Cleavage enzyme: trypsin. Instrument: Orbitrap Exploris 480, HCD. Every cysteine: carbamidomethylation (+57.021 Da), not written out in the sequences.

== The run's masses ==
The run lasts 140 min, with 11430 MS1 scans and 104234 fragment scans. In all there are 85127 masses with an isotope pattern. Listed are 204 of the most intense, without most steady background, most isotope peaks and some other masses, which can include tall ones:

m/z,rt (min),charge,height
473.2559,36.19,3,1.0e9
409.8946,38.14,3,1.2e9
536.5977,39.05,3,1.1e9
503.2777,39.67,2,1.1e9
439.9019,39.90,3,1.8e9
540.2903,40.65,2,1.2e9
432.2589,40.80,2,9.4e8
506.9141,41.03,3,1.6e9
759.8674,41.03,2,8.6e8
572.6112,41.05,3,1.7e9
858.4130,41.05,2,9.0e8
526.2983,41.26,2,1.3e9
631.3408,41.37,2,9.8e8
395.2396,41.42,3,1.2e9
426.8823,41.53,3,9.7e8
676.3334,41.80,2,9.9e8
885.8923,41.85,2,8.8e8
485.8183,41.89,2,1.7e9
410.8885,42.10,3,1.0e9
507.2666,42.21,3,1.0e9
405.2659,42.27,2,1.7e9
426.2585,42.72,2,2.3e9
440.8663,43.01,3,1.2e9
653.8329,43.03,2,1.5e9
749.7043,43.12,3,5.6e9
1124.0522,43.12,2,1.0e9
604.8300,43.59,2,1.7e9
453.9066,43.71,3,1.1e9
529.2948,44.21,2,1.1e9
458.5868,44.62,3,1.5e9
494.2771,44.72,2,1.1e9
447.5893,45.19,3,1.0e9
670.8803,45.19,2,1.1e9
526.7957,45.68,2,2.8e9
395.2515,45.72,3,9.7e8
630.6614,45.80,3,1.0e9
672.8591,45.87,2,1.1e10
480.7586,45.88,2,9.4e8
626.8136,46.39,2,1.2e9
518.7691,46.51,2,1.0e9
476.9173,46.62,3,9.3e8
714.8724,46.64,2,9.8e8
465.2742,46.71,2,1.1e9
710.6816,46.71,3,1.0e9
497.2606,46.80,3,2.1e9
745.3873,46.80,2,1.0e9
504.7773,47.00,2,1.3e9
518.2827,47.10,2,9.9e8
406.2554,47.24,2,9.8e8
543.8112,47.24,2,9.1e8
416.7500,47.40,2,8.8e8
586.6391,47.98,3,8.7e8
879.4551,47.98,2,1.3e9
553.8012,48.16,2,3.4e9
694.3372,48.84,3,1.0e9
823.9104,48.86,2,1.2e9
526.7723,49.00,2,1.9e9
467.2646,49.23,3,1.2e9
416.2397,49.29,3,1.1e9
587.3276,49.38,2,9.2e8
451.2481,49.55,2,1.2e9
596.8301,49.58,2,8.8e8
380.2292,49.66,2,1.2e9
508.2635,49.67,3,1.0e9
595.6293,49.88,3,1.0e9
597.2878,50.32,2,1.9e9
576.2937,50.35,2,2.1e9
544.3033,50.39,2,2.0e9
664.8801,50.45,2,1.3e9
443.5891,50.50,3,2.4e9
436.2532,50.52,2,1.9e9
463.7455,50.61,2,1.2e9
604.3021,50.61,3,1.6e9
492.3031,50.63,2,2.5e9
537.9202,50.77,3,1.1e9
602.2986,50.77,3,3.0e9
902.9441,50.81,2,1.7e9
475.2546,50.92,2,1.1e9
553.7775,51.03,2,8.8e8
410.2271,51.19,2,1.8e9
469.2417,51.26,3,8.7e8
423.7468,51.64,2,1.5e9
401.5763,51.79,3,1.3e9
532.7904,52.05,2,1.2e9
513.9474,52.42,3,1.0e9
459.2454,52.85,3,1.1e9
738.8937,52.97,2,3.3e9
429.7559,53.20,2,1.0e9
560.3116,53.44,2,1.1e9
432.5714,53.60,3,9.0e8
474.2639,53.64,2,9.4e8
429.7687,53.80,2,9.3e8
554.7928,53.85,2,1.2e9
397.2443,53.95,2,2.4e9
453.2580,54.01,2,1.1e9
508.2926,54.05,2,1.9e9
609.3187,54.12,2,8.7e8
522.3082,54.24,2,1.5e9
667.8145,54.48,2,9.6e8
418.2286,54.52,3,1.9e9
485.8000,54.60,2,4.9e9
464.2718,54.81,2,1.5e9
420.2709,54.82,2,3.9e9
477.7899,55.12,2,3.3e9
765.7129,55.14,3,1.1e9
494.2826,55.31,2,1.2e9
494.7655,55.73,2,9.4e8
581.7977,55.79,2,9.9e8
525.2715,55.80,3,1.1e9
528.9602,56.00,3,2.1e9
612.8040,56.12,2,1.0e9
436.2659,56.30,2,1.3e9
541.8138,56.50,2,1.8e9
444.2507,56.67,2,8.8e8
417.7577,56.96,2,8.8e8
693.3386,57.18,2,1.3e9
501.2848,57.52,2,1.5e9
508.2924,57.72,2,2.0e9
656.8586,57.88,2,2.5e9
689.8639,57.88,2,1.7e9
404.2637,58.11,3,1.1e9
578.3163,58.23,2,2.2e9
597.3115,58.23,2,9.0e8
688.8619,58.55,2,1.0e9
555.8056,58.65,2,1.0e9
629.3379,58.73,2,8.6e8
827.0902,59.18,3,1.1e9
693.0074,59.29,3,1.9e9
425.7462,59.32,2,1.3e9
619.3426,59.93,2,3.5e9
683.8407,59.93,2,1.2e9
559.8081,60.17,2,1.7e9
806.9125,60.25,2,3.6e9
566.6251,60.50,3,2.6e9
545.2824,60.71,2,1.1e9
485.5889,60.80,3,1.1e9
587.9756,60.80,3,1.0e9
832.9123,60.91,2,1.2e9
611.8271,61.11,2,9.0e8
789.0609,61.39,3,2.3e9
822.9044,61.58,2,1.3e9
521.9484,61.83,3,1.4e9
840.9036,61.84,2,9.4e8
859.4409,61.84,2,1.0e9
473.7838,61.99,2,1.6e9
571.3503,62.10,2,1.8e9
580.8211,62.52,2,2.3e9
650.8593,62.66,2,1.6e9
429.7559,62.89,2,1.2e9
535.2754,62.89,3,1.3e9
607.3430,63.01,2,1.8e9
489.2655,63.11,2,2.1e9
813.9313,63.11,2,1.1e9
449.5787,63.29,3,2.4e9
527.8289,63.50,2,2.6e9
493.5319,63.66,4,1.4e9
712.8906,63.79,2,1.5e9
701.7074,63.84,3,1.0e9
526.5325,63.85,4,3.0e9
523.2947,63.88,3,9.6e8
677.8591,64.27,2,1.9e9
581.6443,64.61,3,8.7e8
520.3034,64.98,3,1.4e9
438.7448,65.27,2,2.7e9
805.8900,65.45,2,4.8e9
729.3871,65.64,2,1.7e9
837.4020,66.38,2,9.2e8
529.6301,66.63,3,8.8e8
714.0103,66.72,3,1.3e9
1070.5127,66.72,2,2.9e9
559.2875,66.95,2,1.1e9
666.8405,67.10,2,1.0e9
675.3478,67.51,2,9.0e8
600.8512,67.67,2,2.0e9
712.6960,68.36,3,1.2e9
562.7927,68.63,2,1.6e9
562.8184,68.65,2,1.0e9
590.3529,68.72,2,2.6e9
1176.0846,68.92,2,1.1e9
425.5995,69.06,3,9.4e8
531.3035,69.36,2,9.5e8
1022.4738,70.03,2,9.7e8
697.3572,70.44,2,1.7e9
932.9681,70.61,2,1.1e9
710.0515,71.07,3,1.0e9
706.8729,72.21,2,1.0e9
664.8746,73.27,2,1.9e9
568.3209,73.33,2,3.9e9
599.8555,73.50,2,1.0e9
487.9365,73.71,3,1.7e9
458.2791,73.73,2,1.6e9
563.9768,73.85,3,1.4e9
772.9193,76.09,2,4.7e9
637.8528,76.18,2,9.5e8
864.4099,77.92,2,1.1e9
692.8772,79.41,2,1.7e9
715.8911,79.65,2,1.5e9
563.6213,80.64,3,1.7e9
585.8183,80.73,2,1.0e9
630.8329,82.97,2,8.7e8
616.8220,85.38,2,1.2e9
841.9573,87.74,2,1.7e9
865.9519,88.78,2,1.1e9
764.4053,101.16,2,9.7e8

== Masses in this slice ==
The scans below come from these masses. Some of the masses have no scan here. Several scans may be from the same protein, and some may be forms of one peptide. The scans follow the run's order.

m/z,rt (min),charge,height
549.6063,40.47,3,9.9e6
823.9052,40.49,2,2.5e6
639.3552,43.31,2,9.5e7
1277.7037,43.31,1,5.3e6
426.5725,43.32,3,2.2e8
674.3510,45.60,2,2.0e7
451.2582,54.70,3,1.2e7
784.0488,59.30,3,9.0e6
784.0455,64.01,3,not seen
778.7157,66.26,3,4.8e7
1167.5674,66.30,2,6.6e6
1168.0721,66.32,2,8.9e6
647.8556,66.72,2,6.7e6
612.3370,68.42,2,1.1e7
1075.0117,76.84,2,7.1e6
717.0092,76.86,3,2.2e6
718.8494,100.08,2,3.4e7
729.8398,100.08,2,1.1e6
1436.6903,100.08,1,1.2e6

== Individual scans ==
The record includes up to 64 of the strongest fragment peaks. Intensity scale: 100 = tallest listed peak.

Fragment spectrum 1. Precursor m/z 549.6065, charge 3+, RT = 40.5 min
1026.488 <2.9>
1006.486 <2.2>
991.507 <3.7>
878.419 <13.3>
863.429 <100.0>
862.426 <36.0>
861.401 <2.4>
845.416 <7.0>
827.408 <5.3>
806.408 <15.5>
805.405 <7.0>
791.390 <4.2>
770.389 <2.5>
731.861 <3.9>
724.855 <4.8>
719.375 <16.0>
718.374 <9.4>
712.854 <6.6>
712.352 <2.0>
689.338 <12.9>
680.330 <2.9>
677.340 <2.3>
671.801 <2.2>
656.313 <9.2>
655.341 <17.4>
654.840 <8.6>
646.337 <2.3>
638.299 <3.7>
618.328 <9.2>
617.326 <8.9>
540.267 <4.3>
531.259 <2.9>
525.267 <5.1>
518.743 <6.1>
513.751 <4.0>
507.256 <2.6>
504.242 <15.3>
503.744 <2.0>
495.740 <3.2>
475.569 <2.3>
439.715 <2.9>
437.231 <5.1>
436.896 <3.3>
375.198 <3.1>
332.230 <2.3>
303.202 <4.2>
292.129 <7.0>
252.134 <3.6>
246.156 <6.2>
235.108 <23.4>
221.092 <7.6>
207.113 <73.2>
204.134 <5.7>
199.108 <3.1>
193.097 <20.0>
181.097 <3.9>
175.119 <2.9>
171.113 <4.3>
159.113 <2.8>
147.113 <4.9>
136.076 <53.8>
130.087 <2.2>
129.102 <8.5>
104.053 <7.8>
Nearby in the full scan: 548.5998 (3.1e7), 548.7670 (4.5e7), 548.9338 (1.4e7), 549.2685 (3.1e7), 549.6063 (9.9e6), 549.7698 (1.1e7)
Proposed peptide: PTAPGTMISNDTEKGK
ID confidence: confident
Peak annotations:
104.053,imm M
129.102,y1-H2O
130.087,y1-NH3
147.113,y1
171.113,a2
181.097,b2-H2O
199.108,b2
204.134,y2
252.134,b3-H2O
332.230,y3
439.715,y8++
507.256,b6-H2O
525.267,b6
638.299,b7-H2O
656.313,b7
677.340,y6
680.330,y13-H2O++
689.338,y13++
724.855,y14++
791.390,y7
861.401,y8-NH3
878.419,y8
991.507,y9

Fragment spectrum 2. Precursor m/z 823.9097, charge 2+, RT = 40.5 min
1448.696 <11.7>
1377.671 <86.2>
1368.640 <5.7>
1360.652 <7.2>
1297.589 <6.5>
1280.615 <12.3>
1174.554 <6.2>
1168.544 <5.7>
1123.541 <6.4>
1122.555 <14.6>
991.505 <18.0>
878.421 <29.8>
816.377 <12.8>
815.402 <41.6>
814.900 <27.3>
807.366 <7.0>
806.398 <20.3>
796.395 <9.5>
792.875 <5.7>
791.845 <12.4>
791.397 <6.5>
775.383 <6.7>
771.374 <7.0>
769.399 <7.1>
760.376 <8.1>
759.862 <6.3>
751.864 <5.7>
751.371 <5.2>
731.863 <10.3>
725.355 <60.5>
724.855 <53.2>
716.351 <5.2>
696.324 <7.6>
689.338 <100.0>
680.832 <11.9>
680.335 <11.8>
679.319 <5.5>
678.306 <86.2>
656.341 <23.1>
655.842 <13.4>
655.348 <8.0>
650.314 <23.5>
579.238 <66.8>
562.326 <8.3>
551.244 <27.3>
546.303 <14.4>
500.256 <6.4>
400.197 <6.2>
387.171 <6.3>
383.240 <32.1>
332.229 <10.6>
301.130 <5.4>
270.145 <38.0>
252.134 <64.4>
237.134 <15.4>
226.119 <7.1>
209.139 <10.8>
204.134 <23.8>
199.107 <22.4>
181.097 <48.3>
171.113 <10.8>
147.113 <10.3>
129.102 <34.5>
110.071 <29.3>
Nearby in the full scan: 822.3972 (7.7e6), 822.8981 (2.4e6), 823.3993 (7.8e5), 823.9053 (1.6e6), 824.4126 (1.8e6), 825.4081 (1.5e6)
The same neutral mass as scan 1, at another charge and at about the same time. Shared peaks include scan 1's y1, y2, y3, y7, y8, y9, y13++ and y14++.
Proposed peptide: PTAPGTMISNDTEKGK
ID confidence: confident
Peak annotations:
129.102,y1-H2O
147.113,y1
171.113,a2
181.097,b2-H2O
199.107,b2
204.134,y2
226.119,internal APG
252.134,b3-H2O
270.145,b3
332.229,y3
387.171,internal PGTM
500.256,internal PGTMI
562.326,y5
680.335,y13-H2O++
680.832,y13-NH3++
689.338,y13++
716.351,y14-NH3++
724.855,y14++
725.355,y14++ iso1
769.399,b8
775.383,y15++
791.397,y7
814.900,precursor-H2O++
815.402,precursor-NH3++
878.421,y8
991.505,y9
1122.555,y10
1168.544,b12-H2O
1280.615,y12
1360.652,y13-NH3
1377.671,y13
1448.696,y14

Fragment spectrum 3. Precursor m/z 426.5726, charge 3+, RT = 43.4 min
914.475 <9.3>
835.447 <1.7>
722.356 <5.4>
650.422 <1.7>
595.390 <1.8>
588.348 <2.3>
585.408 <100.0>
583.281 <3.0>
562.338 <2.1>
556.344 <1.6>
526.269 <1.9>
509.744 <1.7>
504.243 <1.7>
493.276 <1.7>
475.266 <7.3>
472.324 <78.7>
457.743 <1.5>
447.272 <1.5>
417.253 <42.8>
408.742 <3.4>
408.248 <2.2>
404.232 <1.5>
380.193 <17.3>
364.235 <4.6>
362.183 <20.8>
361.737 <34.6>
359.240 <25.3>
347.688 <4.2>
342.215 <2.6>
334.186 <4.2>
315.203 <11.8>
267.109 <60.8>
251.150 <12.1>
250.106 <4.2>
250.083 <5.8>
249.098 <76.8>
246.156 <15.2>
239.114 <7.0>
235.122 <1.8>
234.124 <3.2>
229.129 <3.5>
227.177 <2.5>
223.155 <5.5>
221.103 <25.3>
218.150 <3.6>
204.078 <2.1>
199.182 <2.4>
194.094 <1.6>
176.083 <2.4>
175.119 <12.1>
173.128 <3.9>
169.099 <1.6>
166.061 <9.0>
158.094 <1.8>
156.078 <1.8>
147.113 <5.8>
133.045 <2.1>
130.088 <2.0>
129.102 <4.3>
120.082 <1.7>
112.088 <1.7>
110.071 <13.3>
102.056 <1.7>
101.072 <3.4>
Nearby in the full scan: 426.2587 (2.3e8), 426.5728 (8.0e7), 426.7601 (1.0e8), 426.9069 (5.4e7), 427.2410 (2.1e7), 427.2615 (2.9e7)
Proposed peptide: ILHPTCIQPAK
ID confidence: fairly confident
Peak annotations:
101.072,imm Q
110.071,imm H
129.102,y1-H2O
130.088,y1-NH3
133.045,imm C(cam)
147.113,y1
199.182,a2
218.150,y2
227.177,b2
315.203,y3
364.235,b3
457.743,y8++
526.269,y9++
556.344,y5
562.338,b5
835.447,b7
914.475,y8
Likely co-fragmented peptide: EHILLAR [z=2] - y1 175.119, y2 246.156, b2 267.109, y3 359.240, b3 380.193, y4 472.324, b4 493.276, y5 585.408

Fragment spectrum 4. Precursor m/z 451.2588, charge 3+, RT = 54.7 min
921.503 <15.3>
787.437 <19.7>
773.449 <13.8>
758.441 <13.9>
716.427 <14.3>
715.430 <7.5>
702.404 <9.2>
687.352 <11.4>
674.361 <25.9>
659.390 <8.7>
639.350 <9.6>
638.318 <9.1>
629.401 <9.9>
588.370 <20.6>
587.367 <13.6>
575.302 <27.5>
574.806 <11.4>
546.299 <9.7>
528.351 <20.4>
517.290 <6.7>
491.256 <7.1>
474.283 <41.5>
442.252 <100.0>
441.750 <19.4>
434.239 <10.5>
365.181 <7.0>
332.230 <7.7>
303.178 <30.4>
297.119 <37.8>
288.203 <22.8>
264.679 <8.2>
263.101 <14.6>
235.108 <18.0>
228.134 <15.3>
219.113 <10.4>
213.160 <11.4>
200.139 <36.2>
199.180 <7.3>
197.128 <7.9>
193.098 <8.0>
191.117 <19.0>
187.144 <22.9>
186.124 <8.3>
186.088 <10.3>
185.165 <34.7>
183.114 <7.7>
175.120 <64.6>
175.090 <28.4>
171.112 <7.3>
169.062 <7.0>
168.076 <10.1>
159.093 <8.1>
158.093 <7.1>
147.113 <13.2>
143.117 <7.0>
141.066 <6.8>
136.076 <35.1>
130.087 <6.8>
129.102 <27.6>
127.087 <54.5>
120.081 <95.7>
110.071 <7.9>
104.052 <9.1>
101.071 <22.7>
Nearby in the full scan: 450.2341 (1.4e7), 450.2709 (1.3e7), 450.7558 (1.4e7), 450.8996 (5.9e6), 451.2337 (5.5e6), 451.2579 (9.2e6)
Proposed peptide: IVAFYETPVGKK
ID confidence: confident
Peak annotations:
120.081,imm F
129.102,y1-H2O
130.087,y1-NH3
136.076,imm Y
147.113,y1
185.165,a2
213.160,b2
264.679,y5++
332.230,y3
528.351,y5
629.401,y6
758.441,y7
921.503,y8

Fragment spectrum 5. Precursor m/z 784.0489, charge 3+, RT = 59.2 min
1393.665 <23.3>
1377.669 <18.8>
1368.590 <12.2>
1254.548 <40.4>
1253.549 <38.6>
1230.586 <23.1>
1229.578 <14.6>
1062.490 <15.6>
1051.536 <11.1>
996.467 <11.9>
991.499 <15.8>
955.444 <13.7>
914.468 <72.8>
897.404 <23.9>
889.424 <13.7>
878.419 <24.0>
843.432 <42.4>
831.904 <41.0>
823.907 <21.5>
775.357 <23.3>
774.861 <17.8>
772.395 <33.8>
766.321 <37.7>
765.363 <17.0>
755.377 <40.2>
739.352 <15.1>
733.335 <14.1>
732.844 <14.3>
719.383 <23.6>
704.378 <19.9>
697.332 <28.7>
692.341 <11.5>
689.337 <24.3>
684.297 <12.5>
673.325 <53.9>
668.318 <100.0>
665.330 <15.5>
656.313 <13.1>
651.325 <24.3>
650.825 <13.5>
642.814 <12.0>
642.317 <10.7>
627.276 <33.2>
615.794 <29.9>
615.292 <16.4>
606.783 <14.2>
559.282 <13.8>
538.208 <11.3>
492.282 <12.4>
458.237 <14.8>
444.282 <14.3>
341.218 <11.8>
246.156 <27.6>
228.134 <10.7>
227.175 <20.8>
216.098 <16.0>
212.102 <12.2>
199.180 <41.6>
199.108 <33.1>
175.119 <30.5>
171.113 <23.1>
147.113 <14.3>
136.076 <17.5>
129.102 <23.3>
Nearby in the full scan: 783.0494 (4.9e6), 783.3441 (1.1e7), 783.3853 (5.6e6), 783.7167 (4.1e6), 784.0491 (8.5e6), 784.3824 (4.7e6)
Compared with scan 2, the neutral mass is about 703.32 Da heavier. Shared peaks include that scan's y1, y8 and y9.
Proposed peptide: LLNTMDPTAPGTM(ox)ISNDTEKGK
ID confidence: fairly confident
Competing matches: LLNTM(ox)DPTAPGTMISNDTEKGK - doubtful
Same sequence; the site is what is uncertain.
Peak annotations for the leading candidate:
129.102,y1-H2O
147.113,y1
199.180,a2
227.175,b2
341.218,b3
697.332,y13++
732.844,y14++
774.861,y15-NH3++
775.357,y15-NH3++ iso1
831.904,y16++
878.419,y8
889.424,y17++
991.499,y9
996.467,y19-H2O++
1062.490,y20++
1393.665,y13

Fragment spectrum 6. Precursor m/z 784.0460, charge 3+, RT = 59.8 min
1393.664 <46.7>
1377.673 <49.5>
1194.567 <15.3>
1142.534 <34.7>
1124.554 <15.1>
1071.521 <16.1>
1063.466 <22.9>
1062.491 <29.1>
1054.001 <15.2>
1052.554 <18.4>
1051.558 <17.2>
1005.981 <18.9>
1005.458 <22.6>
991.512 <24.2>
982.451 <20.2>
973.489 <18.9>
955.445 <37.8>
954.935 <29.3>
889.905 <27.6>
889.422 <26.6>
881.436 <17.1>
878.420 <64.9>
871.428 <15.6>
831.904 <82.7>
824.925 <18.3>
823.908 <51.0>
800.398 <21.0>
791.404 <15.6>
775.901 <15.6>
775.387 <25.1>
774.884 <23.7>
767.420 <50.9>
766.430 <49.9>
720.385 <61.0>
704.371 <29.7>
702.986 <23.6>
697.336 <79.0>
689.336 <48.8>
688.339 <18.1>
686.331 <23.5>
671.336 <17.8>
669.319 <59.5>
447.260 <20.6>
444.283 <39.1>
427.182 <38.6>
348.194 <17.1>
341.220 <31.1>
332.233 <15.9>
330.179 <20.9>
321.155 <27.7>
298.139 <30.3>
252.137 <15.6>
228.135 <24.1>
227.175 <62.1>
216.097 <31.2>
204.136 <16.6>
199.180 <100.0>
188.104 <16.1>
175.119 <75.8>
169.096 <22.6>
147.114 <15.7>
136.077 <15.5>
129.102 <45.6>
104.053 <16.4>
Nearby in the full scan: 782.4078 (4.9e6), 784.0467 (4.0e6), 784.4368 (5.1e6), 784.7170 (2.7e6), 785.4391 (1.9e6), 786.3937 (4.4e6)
The same precursor as scan 5. Recurring here: that scan's y1, y8, y9, y13, y13++, y16++, y17++ and y20++.
Proposed peptide: LLNTMDPTAPGTM(ox)ISNDTEKGK
ID confidence: tentative
Competing matches: LLNTM(ox)DPTAPGTMISNDTEKGK - doubtful
Same sequence; the site is what is uncertain.
Peak annotations for the leading candidate:
104.053,imm M
129.102,y1-H2O
147.114,y1
199.180,a2
204.136,y2
227.175,b2
330.179,y6-H2O++
332.233,y3
341.220,b3
688.339,b6
697.336,y13++
791.404,y7
831.904,y16++
878.420,y8
889.422,y17++
954.935,y18++
955.445,y18++ iso1
973.489,y9-H2O
991.512,y9
1005.458,y19++
1062.491,y20++
1194.567,b12-H2O
1393.664,y13

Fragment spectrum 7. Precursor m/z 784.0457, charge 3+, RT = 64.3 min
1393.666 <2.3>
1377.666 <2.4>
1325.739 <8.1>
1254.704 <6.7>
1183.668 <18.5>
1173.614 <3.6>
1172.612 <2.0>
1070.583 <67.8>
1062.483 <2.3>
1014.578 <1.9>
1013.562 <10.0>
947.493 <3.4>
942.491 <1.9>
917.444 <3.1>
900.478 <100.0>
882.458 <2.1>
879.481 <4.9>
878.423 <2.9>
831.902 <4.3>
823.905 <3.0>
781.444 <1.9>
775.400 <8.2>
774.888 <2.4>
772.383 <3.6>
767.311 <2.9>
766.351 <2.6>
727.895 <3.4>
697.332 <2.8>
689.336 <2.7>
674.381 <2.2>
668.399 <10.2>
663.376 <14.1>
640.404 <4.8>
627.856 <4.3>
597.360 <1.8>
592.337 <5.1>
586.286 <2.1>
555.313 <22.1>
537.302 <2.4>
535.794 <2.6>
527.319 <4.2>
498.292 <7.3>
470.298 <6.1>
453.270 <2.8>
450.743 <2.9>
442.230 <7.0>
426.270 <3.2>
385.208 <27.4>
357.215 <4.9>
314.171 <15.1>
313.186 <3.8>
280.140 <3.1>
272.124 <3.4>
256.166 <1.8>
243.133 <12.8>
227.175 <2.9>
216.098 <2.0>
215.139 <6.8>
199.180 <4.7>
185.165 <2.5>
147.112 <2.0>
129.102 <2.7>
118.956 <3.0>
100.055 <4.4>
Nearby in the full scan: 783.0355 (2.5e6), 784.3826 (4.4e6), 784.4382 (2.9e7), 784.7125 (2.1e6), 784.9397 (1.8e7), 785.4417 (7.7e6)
Proposed peptide: LLNTMDPTAPGTM(ox)ISNDTEKGK
ID confidence: doubtful
Competing matches: LLNTM(ox)DPTAPGTMISNDTEKGK - doubtful
Same sequence; the site is what is uncertain.
Peak annotations for the leading candidate:
129.102,y1-H2O
147.112,y1
199.180,a2
227.175,b2
697.332,y13++
831.902,y16++
878.423,y8
1062.483,y20++
1393.666,y13
Likely co-fragmented peptide: LEAAIGIPEEELRK [z=2] - b2 243.133, b3 314.171, b4 385.208, b5 498.292, b6 555.313, b7 668.399, y5 674.381, y7 900.478, y8 1013.562, y9 1070.583, y10 1183.668, y11 1254.704, y12 1325.739

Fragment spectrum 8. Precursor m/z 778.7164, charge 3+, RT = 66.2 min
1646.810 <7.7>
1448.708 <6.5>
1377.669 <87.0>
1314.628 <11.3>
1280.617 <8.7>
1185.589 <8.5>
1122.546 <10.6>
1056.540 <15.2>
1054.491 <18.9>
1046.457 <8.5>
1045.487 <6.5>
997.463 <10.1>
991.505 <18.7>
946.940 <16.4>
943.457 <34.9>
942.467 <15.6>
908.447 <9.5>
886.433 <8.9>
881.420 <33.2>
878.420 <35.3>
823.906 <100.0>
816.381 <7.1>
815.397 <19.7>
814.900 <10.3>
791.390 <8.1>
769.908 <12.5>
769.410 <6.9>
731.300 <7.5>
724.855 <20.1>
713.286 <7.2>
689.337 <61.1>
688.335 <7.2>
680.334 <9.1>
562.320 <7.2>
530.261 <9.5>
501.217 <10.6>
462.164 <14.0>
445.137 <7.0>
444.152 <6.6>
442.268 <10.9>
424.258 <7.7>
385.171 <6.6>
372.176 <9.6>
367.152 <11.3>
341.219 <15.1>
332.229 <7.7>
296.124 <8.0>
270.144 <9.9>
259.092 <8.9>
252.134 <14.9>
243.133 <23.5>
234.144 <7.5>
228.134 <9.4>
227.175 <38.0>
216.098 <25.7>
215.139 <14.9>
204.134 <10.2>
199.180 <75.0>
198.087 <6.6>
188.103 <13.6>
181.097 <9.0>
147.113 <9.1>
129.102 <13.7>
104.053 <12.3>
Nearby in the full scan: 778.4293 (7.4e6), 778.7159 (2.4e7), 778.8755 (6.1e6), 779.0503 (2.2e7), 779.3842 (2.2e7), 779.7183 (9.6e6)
Compared with scan 5, the neutral mass is about 16.00 Da lighter. The peaks in common include that scan's b2, b3, y1, y8 and y9. Moved by the same mass, divided by the ion's charge: scan 5's y13 to 1377.669, y13++ to 689.337, y14++ to 724.855, y16++ to 823.906, y17++ to 881.420.
Proposed peptide: LLNTMDPTAPGTMISNDTEKGK
ID confidence: confident
Peak annotations:
104.053,imm M
129.102,y1-H2O
147.113,y1
188.103,internal NT-CO
198.087,internal NT-H2O
199.180,a2
204.134,y2
216.098,internal NT
227.175,b2
228.134,internal LN
252.134,internal PTA-H2O
270.144,internal PTA
332.229,y3
341.219,b3
385.171,internal DPTA
424.258,b4-H2O
442.268,b4
462.164,internal NTMD
562.320,y5
680.334,y13-H2O++
688.335,b6
689.337,y13++
724.855,y14++
791.390,y7
814.900,y16-H2O++
815.397,y16-NH3++
823.906,y16++
878.420,y8
881.420,y17++
886.433,b8
946.940,y18++
991.505,y9
997.463,y19++
1045.487,y20-H2O++
1054.491,y20++
1122.546,y10
1280.617,y12
1377.669,y13
1448.708,y14
1646.810,y16
Likely co-fragmented peptide: IEEELGANAVYGYK [z=2] - b2 243.133, b3 372.176, b4 501.217, y4 530.261, y9 942.467

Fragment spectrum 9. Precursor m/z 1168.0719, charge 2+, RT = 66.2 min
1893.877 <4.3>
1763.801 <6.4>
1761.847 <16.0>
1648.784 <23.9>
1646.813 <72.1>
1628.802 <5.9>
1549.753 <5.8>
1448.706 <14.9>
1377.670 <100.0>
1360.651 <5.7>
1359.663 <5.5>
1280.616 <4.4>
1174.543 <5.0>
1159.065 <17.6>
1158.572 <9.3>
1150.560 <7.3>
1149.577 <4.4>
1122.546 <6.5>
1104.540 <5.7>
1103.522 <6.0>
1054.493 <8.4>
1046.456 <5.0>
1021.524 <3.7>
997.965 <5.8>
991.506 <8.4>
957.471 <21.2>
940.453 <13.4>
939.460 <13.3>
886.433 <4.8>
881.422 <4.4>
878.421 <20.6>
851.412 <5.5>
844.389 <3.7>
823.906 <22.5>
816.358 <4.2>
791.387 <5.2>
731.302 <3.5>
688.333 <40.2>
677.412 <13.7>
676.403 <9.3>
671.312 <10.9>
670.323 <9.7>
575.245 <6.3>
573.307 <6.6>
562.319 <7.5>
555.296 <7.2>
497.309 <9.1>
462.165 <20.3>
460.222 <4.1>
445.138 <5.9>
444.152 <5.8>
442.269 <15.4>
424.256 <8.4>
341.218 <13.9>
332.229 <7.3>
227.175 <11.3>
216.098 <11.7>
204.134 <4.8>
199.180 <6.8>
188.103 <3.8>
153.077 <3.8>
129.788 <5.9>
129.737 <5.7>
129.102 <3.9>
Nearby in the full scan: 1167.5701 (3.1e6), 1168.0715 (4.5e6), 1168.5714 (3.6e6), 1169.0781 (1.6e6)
Proposed peptide: LLNTMDPTAPGTMISNDTEKGK picked at isotope +1
ID confidence: confident
Peak annotations:
129.102,y1-H2O
188.103,internal NT-CO
199.180,a2
204.134,y2
216.098,internal NT
227.175,b2
332.229,y3
341.218,b3
424.256,b4-H2O
442.269,b4
460.222,internal LNTM
462.165,internal NTMD
555.296,b5-H2O
562.319,y5
573.307,b5
670.323,b6-H2O
671.312,b6-NH3
688.333,b6
791.387,y7
823.906,y16++
878.421,y8
881.422,y17++
886.433,b8
939.460,b9-H2O
940.453,b9-NH3
957.471,b9
991.506,y9
1054.493,y20++
1104.540,y10-H2O
1122.546,y10
1158.572,precursor-H2O++
1159.065,precursor-NH3++
1280.616,y12
1359.663,y13-H2O
1360.651,y13-NH3
1377.670,y13
1448.706,y14
1549.753,y15
1628.802,y16-H2O
1646.813,y16
1761.847,y17

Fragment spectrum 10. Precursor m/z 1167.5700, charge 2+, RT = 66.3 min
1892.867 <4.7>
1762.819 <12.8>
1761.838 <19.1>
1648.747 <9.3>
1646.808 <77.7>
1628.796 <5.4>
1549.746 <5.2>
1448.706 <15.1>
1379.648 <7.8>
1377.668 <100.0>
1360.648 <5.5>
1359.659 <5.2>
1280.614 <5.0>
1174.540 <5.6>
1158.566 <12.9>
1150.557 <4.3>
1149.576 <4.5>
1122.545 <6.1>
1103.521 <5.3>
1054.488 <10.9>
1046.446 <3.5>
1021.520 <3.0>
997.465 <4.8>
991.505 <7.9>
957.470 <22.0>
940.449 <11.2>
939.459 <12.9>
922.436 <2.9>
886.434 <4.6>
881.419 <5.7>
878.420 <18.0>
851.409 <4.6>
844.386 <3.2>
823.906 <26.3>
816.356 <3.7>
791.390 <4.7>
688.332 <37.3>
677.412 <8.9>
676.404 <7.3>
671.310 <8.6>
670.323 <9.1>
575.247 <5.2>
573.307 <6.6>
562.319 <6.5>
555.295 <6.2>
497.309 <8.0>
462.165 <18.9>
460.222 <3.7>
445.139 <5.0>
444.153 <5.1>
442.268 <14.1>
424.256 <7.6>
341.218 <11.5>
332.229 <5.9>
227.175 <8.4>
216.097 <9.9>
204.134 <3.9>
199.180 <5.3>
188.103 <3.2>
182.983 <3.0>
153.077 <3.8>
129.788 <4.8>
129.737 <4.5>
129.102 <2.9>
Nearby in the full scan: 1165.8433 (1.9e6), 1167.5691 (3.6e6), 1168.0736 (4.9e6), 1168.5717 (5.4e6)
The same neutral mass as scan 8, in a different charge state and at about the same time. Shared peaks include that scan's y12, y13, y14, y16, y16++, y17++, y19++ and y20++.
Proposed peptide: LLNTMDPTAPGTMISNDTEKGK
ID confidence: confident
Peak annotations:
129.102,y1-H2O
188.103,internal NT-CO
199.180,a2
204.134,y2
216.097,internal NT
227.175,b2
332.229,y3
341.218,b3
424.256,b4-H2O
442.268,b4
460.222,internal LNTM
462.165,internal NTMD
555.295,b5-H2O
562.319,y5
573.307,b5
670.323,b6-H2O
671.310,b6-NH3
688.332,b6
791.390,y7
823.906,y16++
878.420,y8
881.419,y17++
886.434,b8
939.459,b9-H2O
940.449,b9-NH3
957.470,b9
991.505,y9
997.465,y19++
1054.488,y20++
1122.545,y10
1158.566,precursor-H2O++
1280.614,y12
1359.659,y13-H2O
1360.648,y13-NH3
1377.668,y13
1448.706,y14
1549.746,y15
1628.796,y16-H2O
1646.808,y16
1761.838,y17
1892.867,y18

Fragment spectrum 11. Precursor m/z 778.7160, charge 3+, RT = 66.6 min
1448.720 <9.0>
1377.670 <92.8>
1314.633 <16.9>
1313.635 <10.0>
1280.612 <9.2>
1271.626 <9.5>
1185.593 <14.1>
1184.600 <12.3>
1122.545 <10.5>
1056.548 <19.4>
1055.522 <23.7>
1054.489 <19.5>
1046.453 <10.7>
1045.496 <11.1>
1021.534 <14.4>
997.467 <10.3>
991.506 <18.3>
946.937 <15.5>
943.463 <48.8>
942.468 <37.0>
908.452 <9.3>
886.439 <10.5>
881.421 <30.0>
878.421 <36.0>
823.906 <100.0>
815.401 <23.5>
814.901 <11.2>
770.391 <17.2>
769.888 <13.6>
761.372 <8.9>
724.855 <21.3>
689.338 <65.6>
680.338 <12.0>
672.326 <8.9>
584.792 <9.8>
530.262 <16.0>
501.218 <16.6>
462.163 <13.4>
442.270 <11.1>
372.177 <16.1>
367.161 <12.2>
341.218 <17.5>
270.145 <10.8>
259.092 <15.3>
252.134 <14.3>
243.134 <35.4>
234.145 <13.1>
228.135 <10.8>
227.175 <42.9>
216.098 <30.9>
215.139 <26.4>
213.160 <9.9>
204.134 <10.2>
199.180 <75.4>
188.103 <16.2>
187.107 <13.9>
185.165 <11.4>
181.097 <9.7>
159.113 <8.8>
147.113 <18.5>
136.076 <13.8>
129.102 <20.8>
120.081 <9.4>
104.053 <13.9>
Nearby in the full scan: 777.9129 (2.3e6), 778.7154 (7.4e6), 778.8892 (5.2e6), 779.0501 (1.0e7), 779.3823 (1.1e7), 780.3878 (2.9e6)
Same neutral mass as scan 10, in a different charge state and at about the same time. Recurring here: scan 10's y9, y10, y12, y13, y16++, y17++, y19++ and y20++.
Proposed peptide: LLNTMDPTAPGTMISNDTEKGK
ID confidence: confident
Peak annotations:
104.053,imm M
129.102,y1-H2O
147.113,y1
187.107,y2-NH3
188.103,internal NT-CO
199.180,a2
204.134,y2
216.098,internal NT
227.175,b2
228.135,internal LN
252.134,internal PTA-H2O
270.145,internal PTA
341.218,b3
442.270,b4
462.163,internal NTMD
680.338,y13-H2O++
689.338,y13++
724.855,y14++
814.901,y16-H2O++
823.906,y16++
878.421,y8
881.421,y17++
886.439,b8
946.937,y18++
991.506,y9
997.467,y19++
1054.489,y20++
1122.545,y10
1280.612,y12
1377.670,y13
Likely co-fragmented peptide: IEEELGANAVYGYK [z=2] - b2 243.134, b3 372.177, b4 501.218, y4 530.262, y9 942.468, y11 1184.600, y12 1313.635

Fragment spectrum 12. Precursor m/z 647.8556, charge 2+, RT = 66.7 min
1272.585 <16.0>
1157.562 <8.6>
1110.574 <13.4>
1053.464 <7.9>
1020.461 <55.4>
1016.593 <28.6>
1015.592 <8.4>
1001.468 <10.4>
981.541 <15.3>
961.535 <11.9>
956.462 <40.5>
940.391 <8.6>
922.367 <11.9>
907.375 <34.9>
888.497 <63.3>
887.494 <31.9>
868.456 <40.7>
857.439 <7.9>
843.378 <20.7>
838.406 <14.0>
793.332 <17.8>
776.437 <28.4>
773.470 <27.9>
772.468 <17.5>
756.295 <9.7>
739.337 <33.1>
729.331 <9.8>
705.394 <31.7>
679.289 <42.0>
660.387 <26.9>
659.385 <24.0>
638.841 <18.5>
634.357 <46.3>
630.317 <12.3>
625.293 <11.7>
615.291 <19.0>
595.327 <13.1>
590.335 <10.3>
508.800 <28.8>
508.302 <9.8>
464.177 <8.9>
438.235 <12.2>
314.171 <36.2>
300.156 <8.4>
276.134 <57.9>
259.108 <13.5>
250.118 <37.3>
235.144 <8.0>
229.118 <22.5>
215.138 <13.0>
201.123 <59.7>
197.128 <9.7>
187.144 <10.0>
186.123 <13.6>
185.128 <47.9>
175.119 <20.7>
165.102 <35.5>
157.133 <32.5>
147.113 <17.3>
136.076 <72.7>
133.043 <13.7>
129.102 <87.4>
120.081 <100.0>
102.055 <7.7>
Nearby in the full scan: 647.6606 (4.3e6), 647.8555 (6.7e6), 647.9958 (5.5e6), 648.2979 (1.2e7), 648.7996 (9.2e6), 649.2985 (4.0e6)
Proposed peptide: LAELYAPVYQK
ID confidence: confident
Peak annotations:
102.055,imm E
129.102,y1-H2O
136.076,imm Y
147.113,y1
157.133,a2
185.128,b2
314.171,b3
438.235,y3
634.357,y5
705.394,y6
868.456,y7
981.541,y8
1110.574,y9
Likely co-fragmented peptide: DLAAGKIDGVYVNSEYAR [z=3] - y1 175.119, b2 229.118, b3 300.156, y5 625.293, y6 739.337, y7 838.406, y8 1001.468, y10 1157.562, y11 1272.585

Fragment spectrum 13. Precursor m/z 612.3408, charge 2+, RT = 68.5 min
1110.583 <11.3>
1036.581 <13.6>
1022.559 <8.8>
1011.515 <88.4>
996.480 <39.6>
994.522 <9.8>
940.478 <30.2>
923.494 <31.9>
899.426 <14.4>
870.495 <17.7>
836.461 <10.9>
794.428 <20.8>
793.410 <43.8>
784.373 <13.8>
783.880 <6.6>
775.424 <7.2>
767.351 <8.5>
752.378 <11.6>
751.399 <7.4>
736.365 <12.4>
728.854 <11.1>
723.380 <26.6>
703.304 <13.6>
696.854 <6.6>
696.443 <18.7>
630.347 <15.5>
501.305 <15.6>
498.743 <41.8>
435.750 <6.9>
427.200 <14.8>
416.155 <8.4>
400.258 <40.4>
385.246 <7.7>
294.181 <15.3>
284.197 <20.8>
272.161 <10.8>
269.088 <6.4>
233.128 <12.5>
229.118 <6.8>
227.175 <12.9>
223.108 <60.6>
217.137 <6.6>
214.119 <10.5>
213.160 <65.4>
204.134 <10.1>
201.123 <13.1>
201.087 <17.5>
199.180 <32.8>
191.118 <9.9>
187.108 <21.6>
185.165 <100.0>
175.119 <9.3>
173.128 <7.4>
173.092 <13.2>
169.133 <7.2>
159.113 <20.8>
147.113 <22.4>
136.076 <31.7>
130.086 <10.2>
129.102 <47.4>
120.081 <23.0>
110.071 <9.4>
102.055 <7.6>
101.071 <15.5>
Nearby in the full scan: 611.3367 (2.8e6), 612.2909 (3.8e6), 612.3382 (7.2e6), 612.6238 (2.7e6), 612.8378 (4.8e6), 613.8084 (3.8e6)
Compared with scan 4, this peptide measures about 128.09 Da lighter. Recurring here: that scan's b2 and y1. Moved by the same mass: that scan's y5 to 400.258 (y4 here), y6 to 501.305 (y5 here), y7 to 630.347 (y6 here), y8 to 793.410 (y7 here).
Proposed peptide: IVAFYETPVGK
ID confidence: fairly confident
Peak annotations:
102.055,imm E
120.081,imm F
129.102,y1-H2O
130.086,y1-NH3
136.076,imm Y
147.113,y1
185.165,a2
187.108,y2-NH3
204.134,y2
213.160,b2
284.197,b3
400.258,y4
501.305,y5
630.347,y6
793.410,y7
940.478,y8
1011.515,y9
1110.583,y10

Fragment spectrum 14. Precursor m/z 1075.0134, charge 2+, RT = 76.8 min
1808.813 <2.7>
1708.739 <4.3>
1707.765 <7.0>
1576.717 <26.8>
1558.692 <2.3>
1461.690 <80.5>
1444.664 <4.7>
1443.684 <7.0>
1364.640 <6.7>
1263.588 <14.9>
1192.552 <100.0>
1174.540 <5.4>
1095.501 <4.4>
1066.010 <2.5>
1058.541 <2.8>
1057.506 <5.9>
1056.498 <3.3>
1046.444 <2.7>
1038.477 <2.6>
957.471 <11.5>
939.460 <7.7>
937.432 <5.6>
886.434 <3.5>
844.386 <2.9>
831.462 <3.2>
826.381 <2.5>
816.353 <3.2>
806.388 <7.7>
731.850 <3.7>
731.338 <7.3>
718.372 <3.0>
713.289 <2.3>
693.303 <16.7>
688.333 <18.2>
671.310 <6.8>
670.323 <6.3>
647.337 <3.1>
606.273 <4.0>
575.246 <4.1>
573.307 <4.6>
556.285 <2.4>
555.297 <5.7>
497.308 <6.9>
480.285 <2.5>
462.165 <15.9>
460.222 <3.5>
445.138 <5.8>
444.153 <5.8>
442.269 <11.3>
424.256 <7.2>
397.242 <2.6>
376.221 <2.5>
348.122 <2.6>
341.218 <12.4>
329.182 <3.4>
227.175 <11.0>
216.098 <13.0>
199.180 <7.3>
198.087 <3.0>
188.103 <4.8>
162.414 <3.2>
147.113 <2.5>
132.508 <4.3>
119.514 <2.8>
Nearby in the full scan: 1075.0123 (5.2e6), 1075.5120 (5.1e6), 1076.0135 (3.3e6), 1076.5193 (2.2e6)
Compared with scan 10, this peptide measures about 185.11 Da lighter. Recurring here: that scan's b2, b3, b4, b5, b6, b8 and b9. Shifted by that mass: that scan's y3 to 147.113 (y1 here), y7 to 606.273 (y5 here), y8 to 693.303 (y6 here), y9 to 806.388 (y7 here), y10 to 937.432 (y8 here).
Proposed peptide: LLNTMDPTAPGTMISNDTEK
ID confidence: confident
Peak annotations:
147.113,y1
188.103,internal NT-CO
198.087,internal NT-H2O
199.180,a2
216.098,internal NT
227.175,b2
329.182,internal LNT
341.218,b3
348.122,internal TMD
424.256,b4-H2O
442.269,b4
460.222,internal LNTM
462.165,internal NTMD
555.297,b5-H2O
556.285,b5-NH3
573.307,b5
606.273,y5
670.323,b6-H2O
671.310,b6-NH3
688.333,b6
693.303,y6
806.388,y7
886.434,b8
937.432,y8
939.460,b9-H2O
957.471,b9
1038.477,y9
1066.010,precursor-H2O++
1095.501,y10
1174.540,y11-H2O
1192.552,y11
1263.588,y12
1364.640,y13
1443.684,y14-H2O
1444.664,y14-NH3
1461.690,y14
1558.692,y15-H2O
1576.717,y15
1707.765,y16
1808.813,y17

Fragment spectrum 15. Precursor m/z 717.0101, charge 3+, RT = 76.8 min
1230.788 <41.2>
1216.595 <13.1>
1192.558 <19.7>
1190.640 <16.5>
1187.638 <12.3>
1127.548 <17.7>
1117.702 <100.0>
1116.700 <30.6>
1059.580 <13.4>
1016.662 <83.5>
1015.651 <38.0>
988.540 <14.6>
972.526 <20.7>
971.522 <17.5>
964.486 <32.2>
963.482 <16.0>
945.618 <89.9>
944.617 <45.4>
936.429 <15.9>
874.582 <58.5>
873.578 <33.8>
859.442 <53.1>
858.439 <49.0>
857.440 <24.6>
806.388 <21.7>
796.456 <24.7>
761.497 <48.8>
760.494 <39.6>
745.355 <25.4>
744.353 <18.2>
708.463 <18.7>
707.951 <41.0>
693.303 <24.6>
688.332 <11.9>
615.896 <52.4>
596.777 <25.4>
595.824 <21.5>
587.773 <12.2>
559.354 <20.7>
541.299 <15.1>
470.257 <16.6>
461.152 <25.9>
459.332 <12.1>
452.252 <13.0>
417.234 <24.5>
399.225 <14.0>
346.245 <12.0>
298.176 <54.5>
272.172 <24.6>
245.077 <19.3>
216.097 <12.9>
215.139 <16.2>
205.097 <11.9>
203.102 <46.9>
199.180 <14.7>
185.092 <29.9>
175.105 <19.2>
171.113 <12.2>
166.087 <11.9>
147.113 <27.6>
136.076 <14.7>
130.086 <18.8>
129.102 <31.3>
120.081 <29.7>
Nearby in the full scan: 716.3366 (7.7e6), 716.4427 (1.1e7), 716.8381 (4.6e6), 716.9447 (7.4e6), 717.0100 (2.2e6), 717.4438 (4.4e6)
The same neutral mass as scan 14, at another charge and at about the same time. The peaks in common include scan 14's b6, y1, y6, y7 and y11.
Proposed peptide: LLNTMDPTAPGTMISNDTEK
ID confidence: fairly confident
Peak annotations:
129.102,y1-H2O
130.086,y1-NH3
147.113,y1
199.180,a2
587.773,y11-H2O++
596.777,y11++
688.332,b6
693.303,y6
806.388,y7
1192.558,y11
Likely co-fragmented peptide: TTLTAAITTVLAKK [z=2] - b2 203.102, y3 346.245, b4 417.234, y7 760.494, y8 873.578, y9 944.617, y10 1015.651, y11 1116.700

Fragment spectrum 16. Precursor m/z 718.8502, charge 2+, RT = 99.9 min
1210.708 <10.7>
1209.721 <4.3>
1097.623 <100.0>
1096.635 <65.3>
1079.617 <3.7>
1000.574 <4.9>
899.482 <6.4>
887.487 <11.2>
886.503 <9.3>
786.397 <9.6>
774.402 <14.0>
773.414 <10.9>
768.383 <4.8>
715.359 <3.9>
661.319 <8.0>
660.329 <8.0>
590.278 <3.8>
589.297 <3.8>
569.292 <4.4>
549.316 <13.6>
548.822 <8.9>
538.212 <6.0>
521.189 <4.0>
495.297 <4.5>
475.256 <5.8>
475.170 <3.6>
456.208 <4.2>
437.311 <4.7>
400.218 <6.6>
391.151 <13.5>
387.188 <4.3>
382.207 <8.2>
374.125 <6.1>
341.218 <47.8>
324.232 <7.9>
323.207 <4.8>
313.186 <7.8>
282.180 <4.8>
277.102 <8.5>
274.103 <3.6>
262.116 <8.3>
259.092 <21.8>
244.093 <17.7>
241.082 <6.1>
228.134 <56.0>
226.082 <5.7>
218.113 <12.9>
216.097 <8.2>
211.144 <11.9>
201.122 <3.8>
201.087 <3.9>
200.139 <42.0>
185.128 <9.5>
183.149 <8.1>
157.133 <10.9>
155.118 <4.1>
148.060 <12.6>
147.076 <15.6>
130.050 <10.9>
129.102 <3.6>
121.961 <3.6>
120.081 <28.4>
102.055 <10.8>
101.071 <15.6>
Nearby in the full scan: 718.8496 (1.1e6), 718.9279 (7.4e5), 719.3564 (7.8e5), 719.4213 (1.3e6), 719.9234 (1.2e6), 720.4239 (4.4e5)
Proposed peptide: ALQSLSDALFNEE
ID confidence: confident
Peak annotations:
101.071,imm Q
102.055,imm E
120.081,imm F
130.050,y1-H2O
148.060,y1
157.133,a2
185.128,b2
259.092,y2-H2O
274.103,internal SDA
277.102,y2
313.186,b3
382.207,b4-H2O
387.188,internal LSDA
400.218,b4
521.189,y4-NH3
538.212,y4
715.359,b7
768.383,b8-H2O
786.397,b8
899.482,b9
Likely co-fragmented peptide: NLLPLIIANGGVDK [z=2] - b2 228.134, b3 341.218, y6 589.297, y7 660.329, y8 773.414, y9 886.503, y11 1096.635, y12 1209.721

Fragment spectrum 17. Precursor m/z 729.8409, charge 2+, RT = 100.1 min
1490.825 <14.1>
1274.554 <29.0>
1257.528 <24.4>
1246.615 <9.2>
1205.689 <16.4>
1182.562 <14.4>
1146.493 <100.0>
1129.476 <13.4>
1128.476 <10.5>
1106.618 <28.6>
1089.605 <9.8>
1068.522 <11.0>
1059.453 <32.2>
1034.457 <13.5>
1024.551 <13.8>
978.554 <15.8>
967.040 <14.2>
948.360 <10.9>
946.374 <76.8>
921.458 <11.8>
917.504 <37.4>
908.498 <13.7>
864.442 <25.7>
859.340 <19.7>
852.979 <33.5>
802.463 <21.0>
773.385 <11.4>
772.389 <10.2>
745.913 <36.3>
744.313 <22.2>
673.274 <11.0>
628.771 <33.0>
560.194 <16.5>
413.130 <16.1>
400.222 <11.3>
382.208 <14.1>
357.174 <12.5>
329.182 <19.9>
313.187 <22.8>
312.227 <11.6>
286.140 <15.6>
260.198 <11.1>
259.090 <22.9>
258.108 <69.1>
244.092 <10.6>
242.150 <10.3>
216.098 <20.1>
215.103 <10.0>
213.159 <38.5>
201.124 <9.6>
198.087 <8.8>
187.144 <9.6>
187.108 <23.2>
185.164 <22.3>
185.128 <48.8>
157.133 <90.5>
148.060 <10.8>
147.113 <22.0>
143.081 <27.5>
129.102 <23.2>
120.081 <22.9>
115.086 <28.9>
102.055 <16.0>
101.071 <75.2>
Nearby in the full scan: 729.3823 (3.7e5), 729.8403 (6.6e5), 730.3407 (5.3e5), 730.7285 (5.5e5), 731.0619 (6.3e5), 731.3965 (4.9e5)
Against scan 16, the neutral mass is about 21.98 Da heavier. Recurring here: scan 16's b2, b3, b4 and y1. Moved by the same mass: that scan's y4 to 560.194.
Proposed peptide: ALQSLSDALFNEE plus a sodium ion in place of a proton (+21.982 Da), site not determined
ID confidence: fairly confident
Peak annotations:
101.071,imm Q
102.055,imm E
120.081,imm F
148.060,y1
157.133,a2
185.128,b2
313.187,b3
329.182,internal LQS
382.208,b4-H2O
400.222,b4
413.130,y3
560.194,y4
673.274,y5
744.313,y6
859.340,y7
946.374,y8
1059.453,y9
1128.476,y10-H2O
1129.476,y10-NH3
1146.493,y10
1257.528,y11-NH3
1274.554,y11

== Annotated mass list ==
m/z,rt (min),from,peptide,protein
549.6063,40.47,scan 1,PTAPGTMISNDTEKGK,Aspartokinase (A0A6N2USX9)
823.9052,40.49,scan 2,PTAPGTMISNDTEKGK,Aspartokinase (A0A6N2USX9)
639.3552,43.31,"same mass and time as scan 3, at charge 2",ILHPTCIQPAK,Aspartokinase (A0A6N2USX9)
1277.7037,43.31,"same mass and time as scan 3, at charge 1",ILHPTCIQPAK,Aspartokinase (A0A6N2USX9)
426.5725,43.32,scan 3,ILHPTCIQPAK,Aspartokinase (A0A6N2USX9)
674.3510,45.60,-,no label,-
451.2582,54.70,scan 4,IVAFYETPVGKK,DUF2059 domain-containing protein (A0A6N2WSK6)
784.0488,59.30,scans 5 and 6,LLNTMDPTAPGTM(ox)ISNDTEKGK (site uncertain),Aspartokinase (A0A6N2USX9)
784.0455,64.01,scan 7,LLNTMDPTAPGTM(ox)ISNDTEKGK (only a guess),"Aspartokinase (A0A6N2USX9), if the peptide is right"
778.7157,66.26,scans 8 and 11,LLNTMDPTAPGTMISNDTEKGK,Aspartokinase (A0A6N2USX9)
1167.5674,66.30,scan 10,LLNTMDPTAPGTMISNDTEKGK,Aspartokinase (A0A6N2USX9)
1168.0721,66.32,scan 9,LLNTMDPTAPGTMISNDTEKGK picked at isotope +1,Aspartokinase (A0A6N2USX9)
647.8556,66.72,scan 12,LAELYAPVYQK,DUF2059 domain-containing protein (A0A6N2WSK6)
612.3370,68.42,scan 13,IVAFYETPVGK,DUF2059 domain-containing protein (A0A6N2WSK6)
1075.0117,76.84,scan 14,LLNTMDPTAPGTMISNDTEK,Aspartokinase (A0A6N2USX9)
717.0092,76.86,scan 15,LLNTMDPTAPGTMISNDTEK,Aspartokinase (A0A6N2USX9)
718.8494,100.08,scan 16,ALQSLSDALFNEE,Aspartokinase (A0A6N2USX9)
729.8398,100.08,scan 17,ALQSLSDALFNEE with a sodium ion in place of a proton (+21.982 Da); the site is not settled,Aspartokinase (A0A6N2USX9)
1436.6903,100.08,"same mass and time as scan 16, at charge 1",ALQSLSDALFNEE,Aspartokinase (A0A6N2USX9)

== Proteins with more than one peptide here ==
- Scans 1, 2, 3, 5, 6, 8, 9, 10, 11, 14, 15, 16 and 17: 5 peptides of Aspartokinase (lysC_1, A0A6N2USX9, Bacteroides intestinalis). These scans cover residues 255-265, 273-294 and 427-439 of its 439 residues. Scan 7 may belong here too.
- Scans 4, 12 and 13: 3 peptides of DUF2059 domain-containing protein (BILFYP9_03669, A0A6N2WSK6, Bacteroides intestinalis). These scans cover residues 86-96 and 106-117 of its 154 residues.